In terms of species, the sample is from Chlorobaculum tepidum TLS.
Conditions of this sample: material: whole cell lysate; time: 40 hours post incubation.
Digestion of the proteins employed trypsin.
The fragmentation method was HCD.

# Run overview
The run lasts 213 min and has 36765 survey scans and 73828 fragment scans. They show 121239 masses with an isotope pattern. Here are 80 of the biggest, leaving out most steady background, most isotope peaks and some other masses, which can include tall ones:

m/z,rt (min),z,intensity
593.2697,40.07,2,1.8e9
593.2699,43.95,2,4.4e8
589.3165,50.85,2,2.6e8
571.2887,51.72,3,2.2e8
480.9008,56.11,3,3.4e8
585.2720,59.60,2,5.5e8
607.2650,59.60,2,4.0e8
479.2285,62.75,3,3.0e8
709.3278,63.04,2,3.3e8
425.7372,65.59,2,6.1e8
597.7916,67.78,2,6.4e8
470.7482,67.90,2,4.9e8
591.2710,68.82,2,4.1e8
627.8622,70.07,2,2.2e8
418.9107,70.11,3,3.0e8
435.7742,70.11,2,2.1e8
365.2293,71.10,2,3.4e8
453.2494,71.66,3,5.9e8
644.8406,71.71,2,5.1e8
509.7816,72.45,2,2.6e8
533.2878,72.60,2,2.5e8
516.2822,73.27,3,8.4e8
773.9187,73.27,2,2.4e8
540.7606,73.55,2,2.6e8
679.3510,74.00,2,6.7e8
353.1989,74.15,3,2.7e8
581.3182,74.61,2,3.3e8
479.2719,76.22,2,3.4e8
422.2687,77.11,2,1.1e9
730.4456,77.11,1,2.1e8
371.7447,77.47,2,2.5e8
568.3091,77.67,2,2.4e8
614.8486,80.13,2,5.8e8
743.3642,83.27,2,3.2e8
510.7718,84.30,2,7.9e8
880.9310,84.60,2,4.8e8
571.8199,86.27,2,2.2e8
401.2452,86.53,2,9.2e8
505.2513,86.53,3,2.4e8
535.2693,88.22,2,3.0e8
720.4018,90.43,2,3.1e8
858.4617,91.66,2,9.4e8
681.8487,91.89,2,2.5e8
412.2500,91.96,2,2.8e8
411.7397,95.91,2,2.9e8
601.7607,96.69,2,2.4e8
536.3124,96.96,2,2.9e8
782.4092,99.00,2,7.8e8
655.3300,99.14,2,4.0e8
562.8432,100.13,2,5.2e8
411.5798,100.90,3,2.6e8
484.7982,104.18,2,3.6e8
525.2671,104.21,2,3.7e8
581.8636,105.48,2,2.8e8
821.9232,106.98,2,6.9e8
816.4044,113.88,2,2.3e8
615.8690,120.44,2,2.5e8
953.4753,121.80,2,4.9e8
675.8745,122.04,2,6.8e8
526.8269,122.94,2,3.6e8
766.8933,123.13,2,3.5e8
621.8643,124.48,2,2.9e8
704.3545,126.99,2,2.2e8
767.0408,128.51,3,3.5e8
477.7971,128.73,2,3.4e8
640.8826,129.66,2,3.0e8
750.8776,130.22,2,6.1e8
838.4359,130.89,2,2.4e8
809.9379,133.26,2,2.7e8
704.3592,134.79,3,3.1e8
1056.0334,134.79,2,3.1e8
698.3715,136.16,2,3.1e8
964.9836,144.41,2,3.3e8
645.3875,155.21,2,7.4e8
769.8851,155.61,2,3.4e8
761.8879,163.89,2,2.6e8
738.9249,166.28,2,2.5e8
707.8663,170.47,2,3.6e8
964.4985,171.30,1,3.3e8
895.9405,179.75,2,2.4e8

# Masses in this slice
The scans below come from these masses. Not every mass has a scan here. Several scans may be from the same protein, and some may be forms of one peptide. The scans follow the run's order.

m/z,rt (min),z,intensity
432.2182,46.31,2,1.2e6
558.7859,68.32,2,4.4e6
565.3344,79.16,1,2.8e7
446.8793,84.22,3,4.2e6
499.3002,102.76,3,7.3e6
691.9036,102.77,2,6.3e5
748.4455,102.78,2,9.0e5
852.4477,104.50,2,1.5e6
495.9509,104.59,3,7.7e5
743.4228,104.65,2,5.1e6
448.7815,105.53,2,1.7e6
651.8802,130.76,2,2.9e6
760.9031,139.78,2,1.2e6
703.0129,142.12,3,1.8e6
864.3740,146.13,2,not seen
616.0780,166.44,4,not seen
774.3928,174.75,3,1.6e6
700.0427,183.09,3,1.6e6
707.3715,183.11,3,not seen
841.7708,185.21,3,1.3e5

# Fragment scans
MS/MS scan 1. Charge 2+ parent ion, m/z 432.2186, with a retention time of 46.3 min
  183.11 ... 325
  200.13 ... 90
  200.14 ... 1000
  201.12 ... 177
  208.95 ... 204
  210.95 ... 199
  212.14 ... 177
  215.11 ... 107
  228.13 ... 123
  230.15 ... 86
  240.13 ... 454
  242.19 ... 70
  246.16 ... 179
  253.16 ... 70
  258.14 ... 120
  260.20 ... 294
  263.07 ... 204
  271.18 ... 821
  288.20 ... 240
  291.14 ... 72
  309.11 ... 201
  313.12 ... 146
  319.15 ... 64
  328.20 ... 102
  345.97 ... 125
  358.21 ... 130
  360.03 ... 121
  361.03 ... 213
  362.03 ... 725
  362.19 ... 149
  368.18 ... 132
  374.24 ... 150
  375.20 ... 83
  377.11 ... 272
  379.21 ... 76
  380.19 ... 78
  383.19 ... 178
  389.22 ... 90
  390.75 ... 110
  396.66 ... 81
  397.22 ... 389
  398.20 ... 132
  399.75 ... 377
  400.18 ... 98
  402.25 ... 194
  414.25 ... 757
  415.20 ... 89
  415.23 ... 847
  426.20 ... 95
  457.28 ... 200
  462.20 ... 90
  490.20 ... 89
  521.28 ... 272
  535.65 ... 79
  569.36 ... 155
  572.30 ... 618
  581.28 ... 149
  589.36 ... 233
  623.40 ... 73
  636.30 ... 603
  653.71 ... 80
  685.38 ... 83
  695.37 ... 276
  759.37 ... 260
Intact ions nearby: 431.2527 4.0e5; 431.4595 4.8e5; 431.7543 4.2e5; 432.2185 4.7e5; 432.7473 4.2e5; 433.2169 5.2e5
Labelled peaks: 260.20 [y2 +LK], 374.24 [y3 +N], 521.28 [y4 +M(ox)], 636.30 [y5 +D], 375.20 [y6^2+ +L], 228.13 [b2 +NL], 490.20 [b4 +DM(ox)], 242.19 [y2-H2O], 457.28 [y4-CH4SO], 572.30 [y5-CH4SO], 426.20 [b4-CH4SO], 200.14 [a2], 462.20 [a4]
Possible peptides: {"NLDM(ox)NLK": "99%"}

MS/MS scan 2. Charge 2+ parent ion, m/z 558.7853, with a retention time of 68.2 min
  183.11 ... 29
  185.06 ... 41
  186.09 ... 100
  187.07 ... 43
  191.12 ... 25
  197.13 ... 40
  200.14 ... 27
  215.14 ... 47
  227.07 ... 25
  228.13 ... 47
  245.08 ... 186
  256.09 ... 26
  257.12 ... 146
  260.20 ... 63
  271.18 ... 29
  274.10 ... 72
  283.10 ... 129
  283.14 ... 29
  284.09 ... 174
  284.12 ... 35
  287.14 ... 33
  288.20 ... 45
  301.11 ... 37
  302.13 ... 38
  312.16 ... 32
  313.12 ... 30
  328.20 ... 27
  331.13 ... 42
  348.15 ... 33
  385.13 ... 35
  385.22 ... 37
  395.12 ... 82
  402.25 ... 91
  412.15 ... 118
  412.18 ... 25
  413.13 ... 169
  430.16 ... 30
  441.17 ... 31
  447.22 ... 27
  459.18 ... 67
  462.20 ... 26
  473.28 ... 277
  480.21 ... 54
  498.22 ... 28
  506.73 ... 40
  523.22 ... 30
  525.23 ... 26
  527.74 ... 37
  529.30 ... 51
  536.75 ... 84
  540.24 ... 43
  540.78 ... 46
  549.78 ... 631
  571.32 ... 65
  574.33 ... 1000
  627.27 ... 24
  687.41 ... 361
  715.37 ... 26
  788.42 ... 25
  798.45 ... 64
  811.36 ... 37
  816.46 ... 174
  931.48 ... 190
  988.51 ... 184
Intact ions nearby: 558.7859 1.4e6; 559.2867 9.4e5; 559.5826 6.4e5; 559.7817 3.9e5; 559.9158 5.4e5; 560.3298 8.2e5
Labelled peaks: 288.20 [y2 +LR], 402.25 [y3 +N], 473.28 [y4 +A], 574.33 [y5 +T], 687.41 [y6 +I], 816.46 [y7 +E], 931.48 [y8 +D], 988.51 [y9 +G], 186.09 [b2 +QG], 301.11 [b3 +D], 430.16 [b4 +E], 271.18 [y2-NH3], 385.22 [y3-NH3], 798.45 [y7-H2O], 283.10 [b3-H2O], 284.09 [b3-NH3], 412.15 [b4-H2O], 413.13 [b4-NH3], 525.23 [b5-H2O], 627.27 [b6-NH3], 811.36 [b8-H2O], 549.78 [parent-H2O^2+], 197.13 [int. IT-H2O], 200.14 [int. NL-CO], 215.14 [int. IT], 227.07 [int. DE-H2O], 228.13 [int. NL], 245.08 [int. DE], 287.14 [int. TAN]
Possible peptides: {"QGDEITANLR": "99%"}

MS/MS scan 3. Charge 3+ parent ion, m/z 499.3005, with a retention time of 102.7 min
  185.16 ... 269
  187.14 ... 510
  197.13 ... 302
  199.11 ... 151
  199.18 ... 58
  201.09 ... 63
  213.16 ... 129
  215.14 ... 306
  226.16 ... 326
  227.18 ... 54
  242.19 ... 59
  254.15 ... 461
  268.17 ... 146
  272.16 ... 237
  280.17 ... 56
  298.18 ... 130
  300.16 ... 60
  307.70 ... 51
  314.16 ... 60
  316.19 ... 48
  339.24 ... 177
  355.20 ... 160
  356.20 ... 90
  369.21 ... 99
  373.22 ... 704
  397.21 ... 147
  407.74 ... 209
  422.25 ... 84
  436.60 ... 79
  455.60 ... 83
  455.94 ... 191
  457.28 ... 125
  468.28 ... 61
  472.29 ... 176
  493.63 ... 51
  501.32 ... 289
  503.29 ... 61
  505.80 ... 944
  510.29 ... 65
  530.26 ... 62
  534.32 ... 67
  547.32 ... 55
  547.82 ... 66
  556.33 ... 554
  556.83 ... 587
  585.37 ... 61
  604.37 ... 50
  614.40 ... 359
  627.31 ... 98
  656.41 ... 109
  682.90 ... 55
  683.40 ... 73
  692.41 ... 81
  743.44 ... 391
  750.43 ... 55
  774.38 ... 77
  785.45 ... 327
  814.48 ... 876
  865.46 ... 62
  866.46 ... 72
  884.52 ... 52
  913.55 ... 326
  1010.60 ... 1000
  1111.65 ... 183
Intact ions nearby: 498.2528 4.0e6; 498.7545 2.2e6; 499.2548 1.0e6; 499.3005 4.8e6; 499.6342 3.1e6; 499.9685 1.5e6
Labelled peaks: 373.22 [y3 +PTR], 501.32 [y4 +K], 614.40 [y5 +L], 307.70 [y5^2+], 743.44 [y6 +E], 814.48 [y7 +A], 407.74 [y7^2+], 913.55 [y8 +V], 457.28 [y8^2+], 1010.60 [y9 +P], 505.80 [y9^2+], 1111.65 [y10 +T], 556.33 [y10^2+], 272.16 [b3 +LGT], 356.20 [y3-NH3], 547.32 [y10-H2O^2+], 682.90 [y13-H2O^2+], 254.15 [b3-H2O], 468.28 [b5-H2O], 187.14 [int. TI-CO], 197.13 [int. PV], 199.11 [int. TP], 201.09 [int. AE], 215.14 [int. TI], 226.16 [int. KP], 242.19 [int. LK], 268.17 [int. PVA], 280.17 [int. TPV-H2O], 298.18 [int. TPV], 300.16 [int. VAE], 316.19 [int. TIT], 339.24 [int. LKP], 369.21 [int. TPVA], 397.21 [int. PVAE], 510.29 [int. PVAEL], 547.82 [y10-H2O^2+ isotope], 556.83 [y10^2+ isotope], 683.40 [y13-H2O^2+ isotope]
Possible peptides: {"LGTITPVAELKPTR": "99%"}
Likely co-fragmented peptide: IVEALPSIR/2 at m/z 499.31, with 213.16 [b2], 472.29 [y4], 585.37 [y5], 656.41 [y6], 785.45 [y7], 884.52 [y8]

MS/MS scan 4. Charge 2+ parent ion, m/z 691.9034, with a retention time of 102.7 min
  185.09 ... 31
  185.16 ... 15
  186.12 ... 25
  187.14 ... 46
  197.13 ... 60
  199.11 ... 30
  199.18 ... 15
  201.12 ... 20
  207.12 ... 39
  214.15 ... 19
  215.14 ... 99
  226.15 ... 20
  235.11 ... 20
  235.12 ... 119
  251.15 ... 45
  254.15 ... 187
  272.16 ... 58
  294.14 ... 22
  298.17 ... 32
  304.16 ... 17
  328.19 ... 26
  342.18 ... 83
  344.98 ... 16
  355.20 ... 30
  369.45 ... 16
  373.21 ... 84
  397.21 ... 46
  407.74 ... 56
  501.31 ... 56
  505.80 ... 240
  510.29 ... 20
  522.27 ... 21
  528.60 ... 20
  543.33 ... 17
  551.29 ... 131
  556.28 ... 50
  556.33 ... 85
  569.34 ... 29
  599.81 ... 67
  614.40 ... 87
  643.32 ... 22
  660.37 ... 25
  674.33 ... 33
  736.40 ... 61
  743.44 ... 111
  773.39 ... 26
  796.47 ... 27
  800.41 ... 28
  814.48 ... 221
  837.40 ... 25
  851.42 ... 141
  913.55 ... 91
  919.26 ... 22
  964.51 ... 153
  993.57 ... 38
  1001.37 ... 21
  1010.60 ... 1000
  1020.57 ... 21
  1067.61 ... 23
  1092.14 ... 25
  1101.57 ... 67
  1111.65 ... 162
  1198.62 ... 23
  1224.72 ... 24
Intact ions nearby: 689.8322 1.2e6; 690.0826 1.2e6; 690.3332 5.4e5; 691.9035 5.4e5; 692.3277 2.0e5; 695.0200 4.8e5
Against scan 3, this peptide measures about 113.09 Da lighter. The two peak together, so the shorter may have broken off the longer in the ion source. Recurring here: that scan's y4, y5, y6, y7, y7^2+, y8, y10 and y10^2+.
Labelled peaks: 501.31 [y4], 614.40 [y5 +L], 743.44 [y6 +E], 814.48 [y7 +A], 407.74 [y7^2+], 913.55 [y8 +V], 1111.65 [y10 +TP], 556.33 [y10^2+], 1224.72 [y11 +I], 272.16 [b3 +GTI], 373.21 [b4 +T], 1010.60 [b10], 505.80 [b10^2+], 796.47 [y7-H2O], 254.15 [b3-H2O], 355.20 [b4-H2O], 993.57 [b10-NH3], 187.14 [int. TI-CO], 197.13 [int. PV], 199.11 [int. TP], 215.14 [int. TI], 226.15 [int. KP], 298.17 [int. TPV], 397.21 [int. PVAE], 510.29 [int. PVAEL]
Possible peptides: {"GTITPVAELKPTR": "99%"}

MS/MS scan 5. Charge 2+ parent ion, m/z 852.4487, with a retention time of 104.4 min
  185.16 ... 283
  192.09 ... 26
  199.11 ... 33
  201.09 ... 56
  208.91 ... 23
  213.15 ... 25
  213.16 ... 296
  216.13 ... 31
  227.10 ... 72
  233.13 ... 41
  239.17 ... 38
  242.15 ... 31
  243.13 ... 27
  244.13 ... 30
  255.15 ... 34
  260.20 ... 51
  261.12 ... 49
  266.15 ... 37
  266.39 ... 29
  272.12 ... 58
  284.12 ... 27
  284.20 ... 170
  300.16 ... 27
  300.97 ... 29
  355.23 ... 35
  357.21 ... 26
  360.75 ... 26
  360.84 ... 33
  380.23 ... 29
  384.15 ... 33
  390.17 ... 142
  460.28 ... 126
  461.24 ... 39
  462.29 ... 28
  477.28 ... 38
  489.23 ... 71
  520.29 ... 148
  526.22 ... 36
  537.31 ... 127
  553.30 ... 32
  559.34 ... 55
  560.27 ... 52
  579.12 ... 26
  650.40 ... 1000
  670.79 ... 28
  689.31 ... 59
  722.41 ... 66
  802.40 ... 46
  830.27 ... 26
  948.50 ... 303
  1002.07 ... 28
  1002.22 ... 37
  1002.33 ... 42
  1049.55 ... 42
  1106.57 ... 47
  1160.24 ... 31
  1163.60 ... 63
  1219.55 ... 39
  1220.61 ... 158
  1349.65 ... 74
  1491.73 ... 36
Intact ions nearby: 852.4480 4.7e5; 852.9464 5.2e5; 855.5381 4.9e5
Labelled peaks: 260.20 [y2 +LK], 460.28 [y4 +AE], 559.34 [y5 +V], 722.41 [y6 +Y], 948.50 [y8 +PE], 1049.55 [y9 +T], 1106.57 [y10 +G], 1163.60 [y11 +G], 1220.61 [y12 +G], 1349.65 [y13 +E], 1491.73 [y15 +AA], 213.16 [b2 +LV], 284.20 [b3 +A], 355.23 [b4 +A], 185.16 [a2], 242.15 [int. VAA], 272.12 [int. AAE], 300.16 [int. VAE], 390.17 [int. PEY], 489.23 [int. PEYV], 560.27 [int. PEYVA], 689.31 [int. PEYVAE]
Possible peptides: {"LVAAEGGGTPEYVAELK": "99%"}

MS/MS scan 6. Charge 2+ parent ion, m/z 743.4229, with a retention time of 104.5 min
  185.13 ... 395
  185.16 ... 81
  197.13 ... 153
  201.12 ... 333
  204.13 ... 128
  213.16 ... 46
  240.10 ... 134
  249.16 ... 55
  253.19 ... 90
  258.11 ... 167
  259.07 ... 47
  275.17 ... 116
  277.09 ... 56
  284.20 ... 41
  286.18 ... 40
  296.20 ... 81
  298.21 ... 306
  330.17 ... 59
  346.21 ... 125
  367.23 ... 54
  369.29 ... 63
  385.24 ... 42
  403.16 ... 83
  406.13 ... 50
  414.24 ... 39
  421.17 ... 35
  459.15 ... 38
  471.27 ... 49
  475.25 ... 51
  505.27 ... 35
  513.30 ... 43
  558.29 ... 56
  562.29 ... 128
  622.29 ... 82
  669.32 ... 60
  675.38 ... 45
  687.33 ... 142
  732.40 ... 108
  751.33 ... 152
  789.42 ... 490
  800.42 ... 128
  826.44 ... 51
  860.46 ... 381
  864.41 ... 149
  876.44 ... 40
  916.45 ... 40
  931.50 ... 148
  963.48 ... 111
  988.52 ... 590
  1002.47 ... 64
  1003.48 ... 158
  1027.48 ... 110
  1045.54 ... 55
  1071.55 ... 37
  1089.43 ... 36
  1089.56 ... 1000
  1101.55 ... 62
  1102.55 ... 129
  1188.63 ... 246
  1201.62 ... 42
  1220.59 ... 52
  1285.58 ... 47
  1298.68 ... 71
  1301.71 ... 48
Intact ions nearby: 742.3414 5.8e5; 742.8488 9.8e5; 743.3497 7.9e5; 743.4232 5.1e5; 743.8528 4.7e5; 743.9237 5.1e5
Labelled peaks: 505.27 [y5], 562.29 [y6 +G], 675.38 [y7 +I], 732.40 [y8 +G], 789.42 [y9 +G], 860.46 [y10 +A], 931.50 [y11 +A], 988.52 [y12 +G], 1089.56 [y13 +T], 1188.63 [y14 +V], 1301.71 [y15 +L], 185.13 [b2 +IA], 298.21 [b3 +L], 1071.55 [y13-H2O], 185.16 [int. LV-CO], 213.16 [int. LV], 284.20 [int. ALV], 385.24 [int. ALVT]
Possible peptides: {"IALVTGAAGGIGSATAR": "99%"}
Likely co-fragmented peptide: TVEQYIEM(ox)EAAGK/2 at m/z 742.85, with 201.12 [b2], 204.13 [y2], 275.17 [y3], 330.17 [b3], 346.21 [y4], 475.25 [y5], 622.29 [y6], 751.33 [y7], 864.41 [y8], 1027.48 [y9]

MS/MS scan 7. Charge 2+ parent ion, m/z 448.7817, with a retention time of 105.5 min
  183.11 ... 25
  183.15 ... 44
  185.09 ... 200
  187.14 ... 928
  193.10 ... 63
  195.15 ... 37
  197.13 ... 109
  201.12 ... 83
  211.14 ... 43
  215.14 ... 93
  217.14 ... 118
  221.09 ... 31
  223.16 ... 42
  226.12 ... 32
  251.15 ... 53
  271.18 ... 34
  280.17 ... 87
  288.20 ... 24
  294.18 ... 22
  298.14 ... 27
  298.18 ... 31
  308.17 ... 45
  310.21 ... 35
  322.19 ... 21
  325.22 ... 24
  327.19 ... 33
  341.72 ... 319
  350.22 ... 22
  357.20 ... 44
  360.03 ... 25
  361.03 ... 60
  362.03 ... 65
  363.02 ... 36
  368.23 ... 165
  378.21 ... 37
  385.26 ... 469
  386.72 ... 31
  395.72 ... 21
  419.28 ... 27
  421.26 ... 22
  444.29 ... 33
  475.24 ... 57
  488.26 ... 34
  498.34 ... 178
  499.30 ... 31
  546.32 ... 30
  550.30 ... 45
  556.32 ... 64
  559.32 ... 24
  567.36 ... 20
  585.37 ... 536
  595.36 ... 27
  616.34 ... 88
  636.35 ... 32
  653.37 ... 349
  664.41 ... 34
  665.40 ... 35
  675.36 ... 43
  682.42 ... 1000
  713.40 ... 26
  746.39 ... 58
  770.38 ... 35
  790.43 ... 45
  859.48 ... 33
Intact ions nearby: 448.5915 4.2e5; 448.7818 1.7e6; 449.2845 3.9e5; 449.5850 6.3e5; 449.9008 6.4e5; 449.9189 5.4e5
Labelled peaks: 288.20 [y2 +LR], 385.26 [y3 +P], 498.34 [y4 +I], 585.37 [y5 +S], 682.42 [y6 +P], 341.72 [y6^2+], 215.14 [b2 +TI], 271.18 [y2-NH3], 368.23 [y3-NH3], 567.36 [y5-H2O], 664.41 [y6-H2O], 665.40 [y6-NH3], 197.13 [b2-H2O], 294.18 [b3-H2O], 187.14 [a2], 183.11 [int. SI-H2O], 183.15 [int. IP-CO], 185.09 [int. PS], 201.12 [int. SI], 211.14 [int. IP], 280.17 [int. IPS-H2O], 298.18 [int. IPS]
Possible peptides: {"TIPSIPLR": "99%"}
Likely co-fragmented peptide: HGIPTAGYEVFR/3 at m/z 449.57, with 308.17 [b3], 322.19 [y2], 421.26 [y3], 550.30 [y4], 770.38 [y6]

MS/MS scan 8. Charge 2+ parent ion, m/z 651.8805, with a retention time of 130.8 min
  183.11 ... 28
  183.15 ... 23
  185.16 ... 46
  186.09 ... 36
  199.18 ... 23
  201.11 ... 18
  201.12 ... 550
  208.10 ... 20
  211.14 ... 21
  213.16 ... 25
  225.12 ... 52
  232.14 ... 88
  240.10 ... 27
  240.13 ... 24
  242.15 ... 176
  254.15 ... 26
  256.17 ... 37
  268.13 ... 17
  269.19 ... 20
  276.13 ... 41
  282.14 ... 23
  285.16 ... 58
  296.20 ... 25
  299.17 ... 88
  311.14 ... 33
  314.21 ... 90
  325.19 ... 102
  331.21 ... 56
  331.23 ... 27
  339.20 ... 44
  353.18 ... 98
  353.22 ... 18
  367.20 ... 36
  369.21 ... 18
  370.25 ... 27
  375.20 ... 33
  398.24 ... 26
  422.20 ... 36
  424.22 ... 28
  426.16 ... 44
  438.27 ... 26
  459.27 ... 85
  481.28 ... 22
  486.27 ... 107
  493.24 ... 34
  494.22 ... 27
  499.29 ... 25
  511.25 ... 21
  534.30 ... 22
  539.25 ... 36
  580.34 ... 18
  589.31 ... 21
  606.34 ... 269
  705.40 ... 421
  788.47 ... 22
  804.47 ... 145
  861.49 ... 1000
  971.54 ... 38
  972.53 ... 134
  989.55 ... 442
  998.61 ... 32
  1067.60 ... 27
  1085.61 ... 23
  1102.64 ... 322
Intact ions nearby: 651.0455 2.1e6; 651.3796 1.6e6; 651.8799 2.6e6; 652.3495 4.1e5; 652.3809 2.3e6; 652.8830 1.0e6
Labelled peaks: 232.14 [y2 +GR], 331.21 [y3 +V], 459.27 [y4 +Q], 606.34 [y5 +F], 705.40 [y6 +V], 804.47 [y7 +V], 861.49 [y8 +G], 989.55 [y9 +Q], 1102.64 [y10 +L], 201.12 [b2 +TV], 314.21 [b3 +L], 499.29 [b5 +QG], 589.31 [y5-NH3], 972.53 [y9-NH3], 1085.61 [y10-NH3], 183.11 [b2-H2O], 296.20 [b3-H2O], 481.28 [b5-H2O], 580.34 [b6-H2O], 185.16 [int. VL-CO], 186.09 [int. QG], 213.16 [int. VL], 242.15 [int. LQ], 256.17 [int. GVV], 276.13 [int. FQ], 285.16 [int. QGV], 299.17 [int. LQG], 375.20 [int. VFQ], 398.24 [int. VLQG]
Possible peptides: {"TVLQGVVFQVGR": "99%"}

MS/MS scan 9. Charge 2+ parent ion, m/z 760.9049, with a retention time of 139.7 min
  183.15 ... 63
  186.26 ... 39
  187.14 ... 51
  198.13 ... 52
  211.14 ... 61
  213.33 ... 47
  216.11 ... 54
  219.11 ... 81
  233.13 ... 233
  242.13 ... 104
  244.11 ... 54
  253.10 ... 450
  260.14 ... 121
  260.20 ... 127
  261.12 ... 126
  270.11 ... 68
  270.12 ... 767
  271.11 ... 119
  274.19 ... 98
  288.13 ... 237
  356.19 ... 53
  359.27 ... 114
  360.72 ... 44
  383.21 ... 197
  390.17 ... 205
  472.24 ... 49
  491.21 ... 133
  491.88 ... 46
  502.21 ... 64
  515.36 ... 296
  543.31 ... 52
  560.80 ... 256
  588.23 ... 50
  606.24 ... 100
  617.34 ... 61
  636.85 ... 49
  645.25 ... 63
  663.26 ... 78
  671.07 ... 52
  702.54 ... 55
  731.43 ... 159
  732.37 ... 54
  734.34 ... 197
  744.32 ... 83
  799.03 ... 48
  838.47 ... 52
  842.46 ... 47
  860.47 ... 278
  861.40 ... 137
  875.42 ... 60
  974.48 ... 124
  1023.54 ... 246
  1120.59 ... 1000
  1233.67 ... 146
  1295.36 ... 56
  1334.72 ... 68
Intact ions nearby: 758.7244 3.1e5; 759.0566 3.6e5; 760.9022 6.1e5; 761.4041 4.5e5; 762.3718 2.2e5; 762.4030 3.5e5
Labelled peaks: 260.20 [y2 +LK], 359.27 [y3 +V], 515.36 [y5 +GV], 731.43 [y7 +TD], 860.47 [y8 +E], 1023.54 [y9 +Y], 1120.59 [y10 +P], 560.80 [y10^2+], 1233.67 [y11 +L], 617.34 [y11^2+], 1334.72 [y12 +T], 288.13 [b2 +WT], 842.46 [y8-H2O], 270.12 [b2-H2O], 383.21 [b3-H2O], 260.14 [a2], 183.15 [int. LP-CO], 211.14 [int. LP], 233.13 [int. PY-CO], 261.12 [int. PY], 390.17 [int. PYE], 491.21 [int. PYET], 606.24 [int. PYETD], 663.26 [int. PYETDG]
Possible peptides: {"WTLPYETDGVVLK": "99%"}

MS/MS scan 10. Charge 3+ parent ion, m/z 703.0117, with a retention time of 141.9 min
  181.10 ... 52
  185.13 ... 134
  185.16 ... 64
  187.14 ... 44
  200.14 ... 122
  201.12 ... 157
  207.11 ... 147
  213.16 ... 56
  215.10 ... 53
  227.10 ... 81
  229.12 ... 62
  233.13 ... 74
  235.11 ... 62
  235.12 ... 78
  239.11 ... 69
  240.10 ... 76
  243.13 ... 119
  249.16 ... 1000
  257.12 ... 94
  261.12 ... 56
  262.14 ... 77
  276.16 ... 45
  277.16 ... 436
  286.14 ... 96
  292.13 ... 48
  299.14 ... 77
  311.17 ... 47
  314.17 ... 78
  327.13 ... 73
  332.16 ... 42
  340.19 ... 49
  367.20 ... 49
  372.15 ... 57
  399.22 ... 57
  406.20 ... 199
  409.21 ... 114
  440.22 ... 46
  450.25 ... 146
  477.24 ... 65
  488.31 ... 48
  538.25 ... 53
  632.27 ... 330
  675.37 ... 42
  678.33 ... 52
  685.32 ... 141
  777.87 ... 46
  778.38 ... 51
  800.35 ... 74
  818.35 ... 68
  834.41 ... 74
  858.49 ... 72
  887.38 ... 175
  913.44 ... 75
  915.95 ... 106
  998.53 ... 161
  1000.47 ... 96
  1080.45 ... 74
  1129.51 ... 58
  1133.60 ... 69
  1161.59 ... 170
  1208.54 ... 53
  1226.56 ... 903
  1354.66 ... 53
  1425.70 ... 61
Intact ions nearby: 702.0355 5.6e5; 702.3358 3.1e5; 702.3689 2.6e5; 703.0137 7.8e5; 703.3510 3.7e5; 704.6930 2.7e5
Labelled peaks: 262.14 [y2 +DK], 409.21 [y3 +F], 538.25 [y4 +E], 685.32 [y5 +F], 800.35 [y6 +D], 887.38 [y7 +S], 1000.47 [y8 +I], 1129.51 [y9 +E], 1226.56 [y10 +P], 1354.66 [y11 +K], 1425.70 [y12 +A], 777.87 [y13^2+ +E], 834.41 [y14^2+ +L], 915.95 [y15^2+ +Y], 277.16 [b2 +LY], 440.22 [b3 +Y], 1208.54 [y10-H2O], 249.16 [a2], 200.14 [int. AK], 201.12 [int. IS], 227.10 [int. PE], 243.13 [int. LE], 299.14 [int. YY-CO], 314.17 [int. LEA], 327.13 [int. YY], 340.19 [int. PEI], 406.20 [int. YLE], 477.24 [int. YLEA], 778.38 [y13^2+ isotope]
Possible peptides: {"LYYLEAKPEISDFEFDK": "99%"}

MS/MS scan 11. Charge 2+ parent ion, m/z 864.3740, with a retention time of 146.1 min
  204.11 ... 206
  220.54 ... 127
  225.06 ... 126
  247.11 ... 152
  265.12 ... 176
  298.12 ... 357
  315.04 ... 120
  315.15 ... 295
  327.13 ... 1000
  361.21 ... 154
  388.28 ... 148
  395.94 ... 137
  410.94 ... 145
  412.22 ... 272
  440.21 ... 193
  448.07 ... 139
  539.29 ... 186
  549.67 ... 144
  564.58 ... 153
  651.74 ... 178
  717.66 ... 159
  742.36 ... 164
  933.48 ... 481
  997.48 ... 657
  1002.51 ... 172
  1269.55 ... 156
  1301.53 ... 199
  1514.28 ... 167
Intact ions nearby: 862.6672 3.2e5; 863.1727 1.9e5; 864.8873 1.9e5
Labelled peaks: no assignments
Possible peptides: unassigned

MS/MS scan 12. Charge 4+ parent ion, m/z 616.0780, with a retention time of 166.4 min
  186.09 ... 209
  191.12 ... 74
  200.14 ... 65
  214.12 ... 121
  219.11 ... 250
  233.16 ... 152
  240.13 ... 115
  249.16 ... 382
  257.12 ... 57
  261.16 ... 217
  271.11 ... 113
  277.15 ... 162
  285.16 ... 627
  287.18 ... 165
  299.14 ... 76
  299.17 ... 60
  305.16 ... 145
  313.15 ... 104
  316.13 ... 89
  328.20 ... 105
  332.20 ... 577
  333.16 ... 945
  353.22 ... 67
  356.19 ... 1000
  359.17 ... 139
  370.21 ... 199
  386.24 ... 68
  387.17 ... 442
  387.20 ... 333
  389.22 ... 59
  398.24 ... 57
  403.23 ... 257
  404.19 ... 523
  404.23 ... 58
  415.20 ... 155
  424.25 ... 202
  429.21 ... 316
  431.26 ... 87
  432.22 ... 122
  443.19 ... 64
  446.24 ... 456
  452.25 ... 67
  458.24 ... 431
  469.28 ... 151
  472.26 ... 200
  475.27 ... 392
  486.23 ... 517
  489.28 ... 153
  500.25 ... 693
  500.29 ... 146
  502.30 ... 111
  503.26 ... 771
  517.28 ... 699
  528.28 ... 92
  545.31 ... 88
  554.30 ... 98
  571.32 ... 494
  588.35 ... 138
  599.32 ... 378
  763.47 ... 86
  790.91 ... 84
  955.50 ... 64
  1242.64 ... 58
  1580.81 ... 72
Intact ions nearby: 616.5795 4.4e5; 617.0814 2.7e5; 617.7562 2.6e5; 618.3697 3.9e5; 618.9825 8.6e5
Against scan 10, this peptide measures about 354.27 Da heavier. Shared peaks include scan 10's b2. Moved by the same mass: scan 10's y3 to 763.47 (y6 here), y10 to 1580.81 (y13 here).
Labelled peaks: 763.47 [y6], 452.25 [y11^3+], 1580.81 [y13 +PE], 790.91 [y13^2+], 277.15 [b2 +LY], 554.30 [b9^2+], 249.16 [a2]
Possible peptides: {"LYYLEAKPEISDFEFDKLLK": "60%"}

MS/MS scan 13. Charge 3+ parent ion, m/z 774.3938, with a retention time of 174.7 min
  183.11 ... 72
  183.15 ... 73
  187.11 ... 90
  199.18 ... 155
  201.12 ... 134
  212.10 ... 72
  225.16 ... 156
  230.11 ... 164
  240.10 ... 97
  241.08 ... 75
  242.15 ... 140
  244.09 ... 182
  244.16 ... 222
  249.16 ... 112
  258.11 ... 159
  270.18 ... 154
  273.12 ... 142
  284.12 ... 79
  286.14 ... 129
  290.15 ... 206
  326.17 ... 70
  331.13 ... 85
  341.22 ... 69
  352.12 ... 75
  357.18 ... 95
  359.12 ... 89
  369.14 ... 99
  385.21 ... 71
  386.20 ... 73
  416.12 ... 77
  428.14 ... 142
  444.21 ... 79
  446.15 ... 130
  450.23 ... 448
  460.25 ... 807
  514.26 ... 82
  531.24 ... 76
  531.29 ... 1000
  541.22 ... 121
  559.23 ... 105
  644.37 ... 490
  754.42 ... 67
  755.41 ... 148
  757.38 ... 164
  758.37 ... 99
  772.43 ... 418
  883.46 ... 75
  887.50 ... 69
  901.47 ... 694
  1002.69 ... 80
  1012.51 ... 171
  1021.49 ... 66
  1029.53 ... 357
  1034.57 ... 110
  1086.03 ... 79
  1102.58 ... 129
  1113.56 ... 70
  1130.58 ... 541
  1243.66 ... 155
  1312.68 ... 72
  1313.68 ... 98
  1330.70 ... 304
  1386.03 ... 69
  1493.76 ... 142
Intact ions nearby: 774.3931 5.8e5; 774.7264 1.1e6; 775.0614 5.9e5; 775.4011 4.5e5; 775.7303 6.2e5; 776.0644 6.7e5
Labelled peaks: 290.15 [y2 +DR], 460.25 [y4 +GL], 531.29 [y5 +A], 644.37 [y6 +L], 772.43 [y7 +Q], 901.47 [y8 +E], 1029.53 [y9 +Q], 1130.58 [y10 +T], 1243.66 [y11 +L], 1330.70 [y12 +S], 1493.76 [y13 +Y], 270.18 [b3 +GLV], 273.12 [y2-NH3], 386.20 [y3-NH3], 514.26 [y5-NH3], 754.42 [y7-H2O], 755.41 [y7-NH3], 883.46 [y8-H2O], 1012.51 [y9-NH3], 1113.56 [y10-NH3], 1312.68 [y12-H2O], 1313.68 [y12-NH3], 183.11 [int. SL-H2O], 187.11 [int. VS], 201.12 [int. SL], 212.10 [int. TQ-H2O], 230.11 [int. TQ], 240.10 [int. QE-H2O], 242.15 [int. QL], 244.09 [int. DAG], 258.11 [int. QE], 286.14 [int. GDL], 331.13 [int. SDAG], 357.18 [int. AGDL], 359.12 [int. DAGD]
Possible peptides: {"GLVSDAGDLYSLTQEQLAGLDR": "99%"}

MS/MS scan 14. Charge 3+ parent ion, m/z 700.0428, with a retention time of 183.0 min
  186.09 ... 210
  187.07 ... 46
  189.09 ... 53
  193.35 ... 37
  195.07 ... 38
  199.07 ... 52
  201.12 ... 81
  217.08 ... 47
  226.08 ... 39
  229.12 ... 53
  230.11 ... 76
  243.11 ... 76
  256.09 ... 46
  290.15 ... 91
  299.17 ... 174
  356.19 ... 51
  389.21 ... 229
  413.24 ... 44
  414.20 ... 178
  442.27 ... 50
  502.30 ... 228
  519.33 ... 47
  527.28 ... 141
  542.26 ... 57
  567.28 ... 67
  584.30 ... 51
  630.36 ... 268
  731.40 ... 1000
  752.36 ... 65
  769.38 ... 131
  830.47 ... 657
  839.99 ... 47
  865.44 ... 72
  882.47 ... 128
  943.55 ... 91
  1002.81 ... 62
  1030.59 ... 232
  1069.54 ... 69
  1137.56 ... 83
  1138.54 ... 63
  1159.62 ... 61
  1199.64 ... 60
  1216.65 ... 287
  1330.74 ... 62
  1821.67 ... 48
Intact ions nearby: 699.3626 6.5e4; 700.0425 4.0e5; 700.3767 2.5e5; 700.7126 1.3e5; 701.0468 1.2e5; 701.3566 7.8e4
Labelled peaks: 290.15 [y2 +DR], 389.21 [y3 +V], 502.30 [y4 +L], 630.36 [y5 +Q], 731.40 [y6 +T], 830.47 [y7 +V], 943.55 [y8 +L], 1030.59 [y9 +S], 1159.62 [y10 +E], 1216.65 [y11 +G], 186.09 [b2 +NA], 299.17 [b3 +L], 414.20 [b4 +D], 527.28 [b5 +I], 769.38 [b7 +QN], 882.47 [b8 +L], 752.36 [b7-NH3], 865.44 [b8-NH3], 1137.56 [b11-H2O], 1138.54 [b11-NH3], 187.07 [int. GE], 189.09 [int. ES-CO], 199.07 [int. ES-H2O], 201.12 [int. SL], 217.08 [int. ES], 229.12 [int. LD], 230.11 [int. TQ], 243.11 [int. QN], 356.19 [int. IQN], 413.24 [int. ALDI], 442.27 [int. LVTQ]
Possible peptides: {"NALDIQNLGESLVTQLVDR": "99%"}

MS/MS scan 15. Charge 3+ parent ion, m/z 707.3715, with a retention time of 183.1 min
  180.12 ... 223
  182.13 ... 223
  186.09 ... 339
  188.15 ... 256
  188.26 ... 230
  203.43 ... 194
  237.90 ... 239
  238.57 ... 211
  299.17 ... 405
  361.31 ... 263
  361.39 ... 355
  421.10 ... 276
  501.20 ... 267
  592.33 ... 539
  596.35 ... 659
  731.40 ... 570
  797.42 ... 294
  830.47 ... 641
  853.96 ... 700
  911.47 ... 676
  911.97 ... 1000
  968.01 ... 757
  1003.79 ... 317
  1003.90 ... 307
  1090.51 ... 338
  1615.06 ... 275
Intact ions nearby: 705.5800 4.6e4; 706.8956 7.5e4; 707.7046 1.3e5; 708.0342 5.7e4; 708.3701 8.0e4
Labelled peaks: 731.40 [y6], 830.47 [y7 +V], 797.42 [y14^2+], 853.96 [y15^2+ +I], 911.47 [y16^2+ +D], 968.01 [y17^2+ +L], 186.09 [b2 +NA], 299.17 [b3 +L], 1090.51 [b10], 911.97 [y16^2+ isotope]
Possible peptides: {"NALDIQNLGESLVTQLVDR, carrying a sodium ion in place of a proton (+21.982 Da) at an undetermined site": "40%"}

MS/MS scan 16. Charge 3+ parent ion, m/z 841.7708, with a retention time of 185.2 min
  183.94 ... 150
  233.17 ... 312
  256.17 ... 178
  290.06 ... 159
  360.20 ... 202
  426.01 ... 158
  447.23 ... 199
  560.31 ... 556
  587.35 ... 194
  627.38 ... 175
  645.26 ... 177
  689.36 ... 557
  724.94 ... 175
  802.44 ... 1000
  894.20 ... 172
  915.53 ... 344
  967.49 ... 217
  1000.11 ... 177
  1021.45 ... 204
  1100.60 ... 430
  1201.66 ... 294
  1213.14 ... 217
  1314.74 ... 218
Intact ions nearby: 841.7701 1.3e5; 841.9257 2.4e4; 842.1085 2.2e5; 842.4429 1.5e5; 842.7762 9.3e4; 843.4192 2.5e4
Labelled peaks: 360.20 [y4], 447.23 [y5 +S], 560.31 [y6 +I], 689.36 [y7 +E], 802.44 [y8 +L], 915.53 [y9 +I], 1100.60 [y11 +GQ], 1201.66 [y12 +T], 1314.74 [y13 +I], 256.17 [b3 +AAL], 587.35 [b6 +FLA]
Possible peptides: {"AALFLASDDASFITGQILEISGGAR": "90%"}

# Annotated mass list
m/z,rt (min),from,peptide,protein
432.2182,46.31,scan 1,NLDM(ox)NLK,hdhA
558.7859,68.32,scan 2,QGDEITANLR,ligA
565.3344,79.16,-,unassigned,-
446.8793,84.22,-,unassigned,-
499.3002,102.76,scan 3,LGTITPVAELKPTR,ligA
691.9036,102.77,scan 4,GTITPVAELKPTR,ligA
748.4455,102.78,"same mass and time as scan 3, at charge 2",LGTITPVAELKPTR,ligA
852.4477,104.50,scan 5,LVAAEGGGTPEYVAELK,ligA
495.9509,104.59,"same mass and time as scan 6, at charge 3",IALVTGAAGGIGSATAR,hdhA
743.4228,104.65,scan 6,IALVTGAAGGIGSATAR,hdhA
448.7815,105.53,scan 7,TIPSIPLR,ligA
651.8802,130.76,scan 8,TVLQGVVFQVGR,ligA
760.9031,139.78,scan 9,WTLPYETDGVVLK,ligA
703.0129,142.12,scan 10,LYYLEAKPEISDFEFDK,ligA
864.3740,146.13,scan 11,unassigned,-
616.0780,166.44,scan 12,LYYLEAKPEISDFEFDKLLK (uncertain),"ligA, if the peptide is right"
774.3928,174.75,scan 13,GLVSDAGDLYSLTQEQLAGLDR,ligA
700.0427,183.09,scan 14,NALDIQNLGESLVTQLVDR,ligA
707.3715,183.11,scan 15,NALDIQNLGESLVTQLVDR + a sodium ion in place of a proton (+21.982 Da) (site open) (only a guess),"ligA, if the peptide is right"
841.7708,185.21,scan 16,AALFLASDDASFITGQILEISGGAR,hdhA

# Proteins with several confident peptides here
- Scans 1, 6 and 16: 3 peptides of 7-alpha-hydroxysteroid dehydrogenase (hdhA, Q8KDX4). These scans cover residues 7-23, 111-117 and 227-251 of its 252 residues.
- Scans 2, 3, 4, 5, 7, 8, 9, 10, 13 and 14: 10 peptides of DNA ligase (ligA, Q8KF74). These scans cover residues 23-39, 103-119, 145-162, 285-297, 329-354 and 454-494 of its 674 residues. Scans 12 and 15 may belong here too.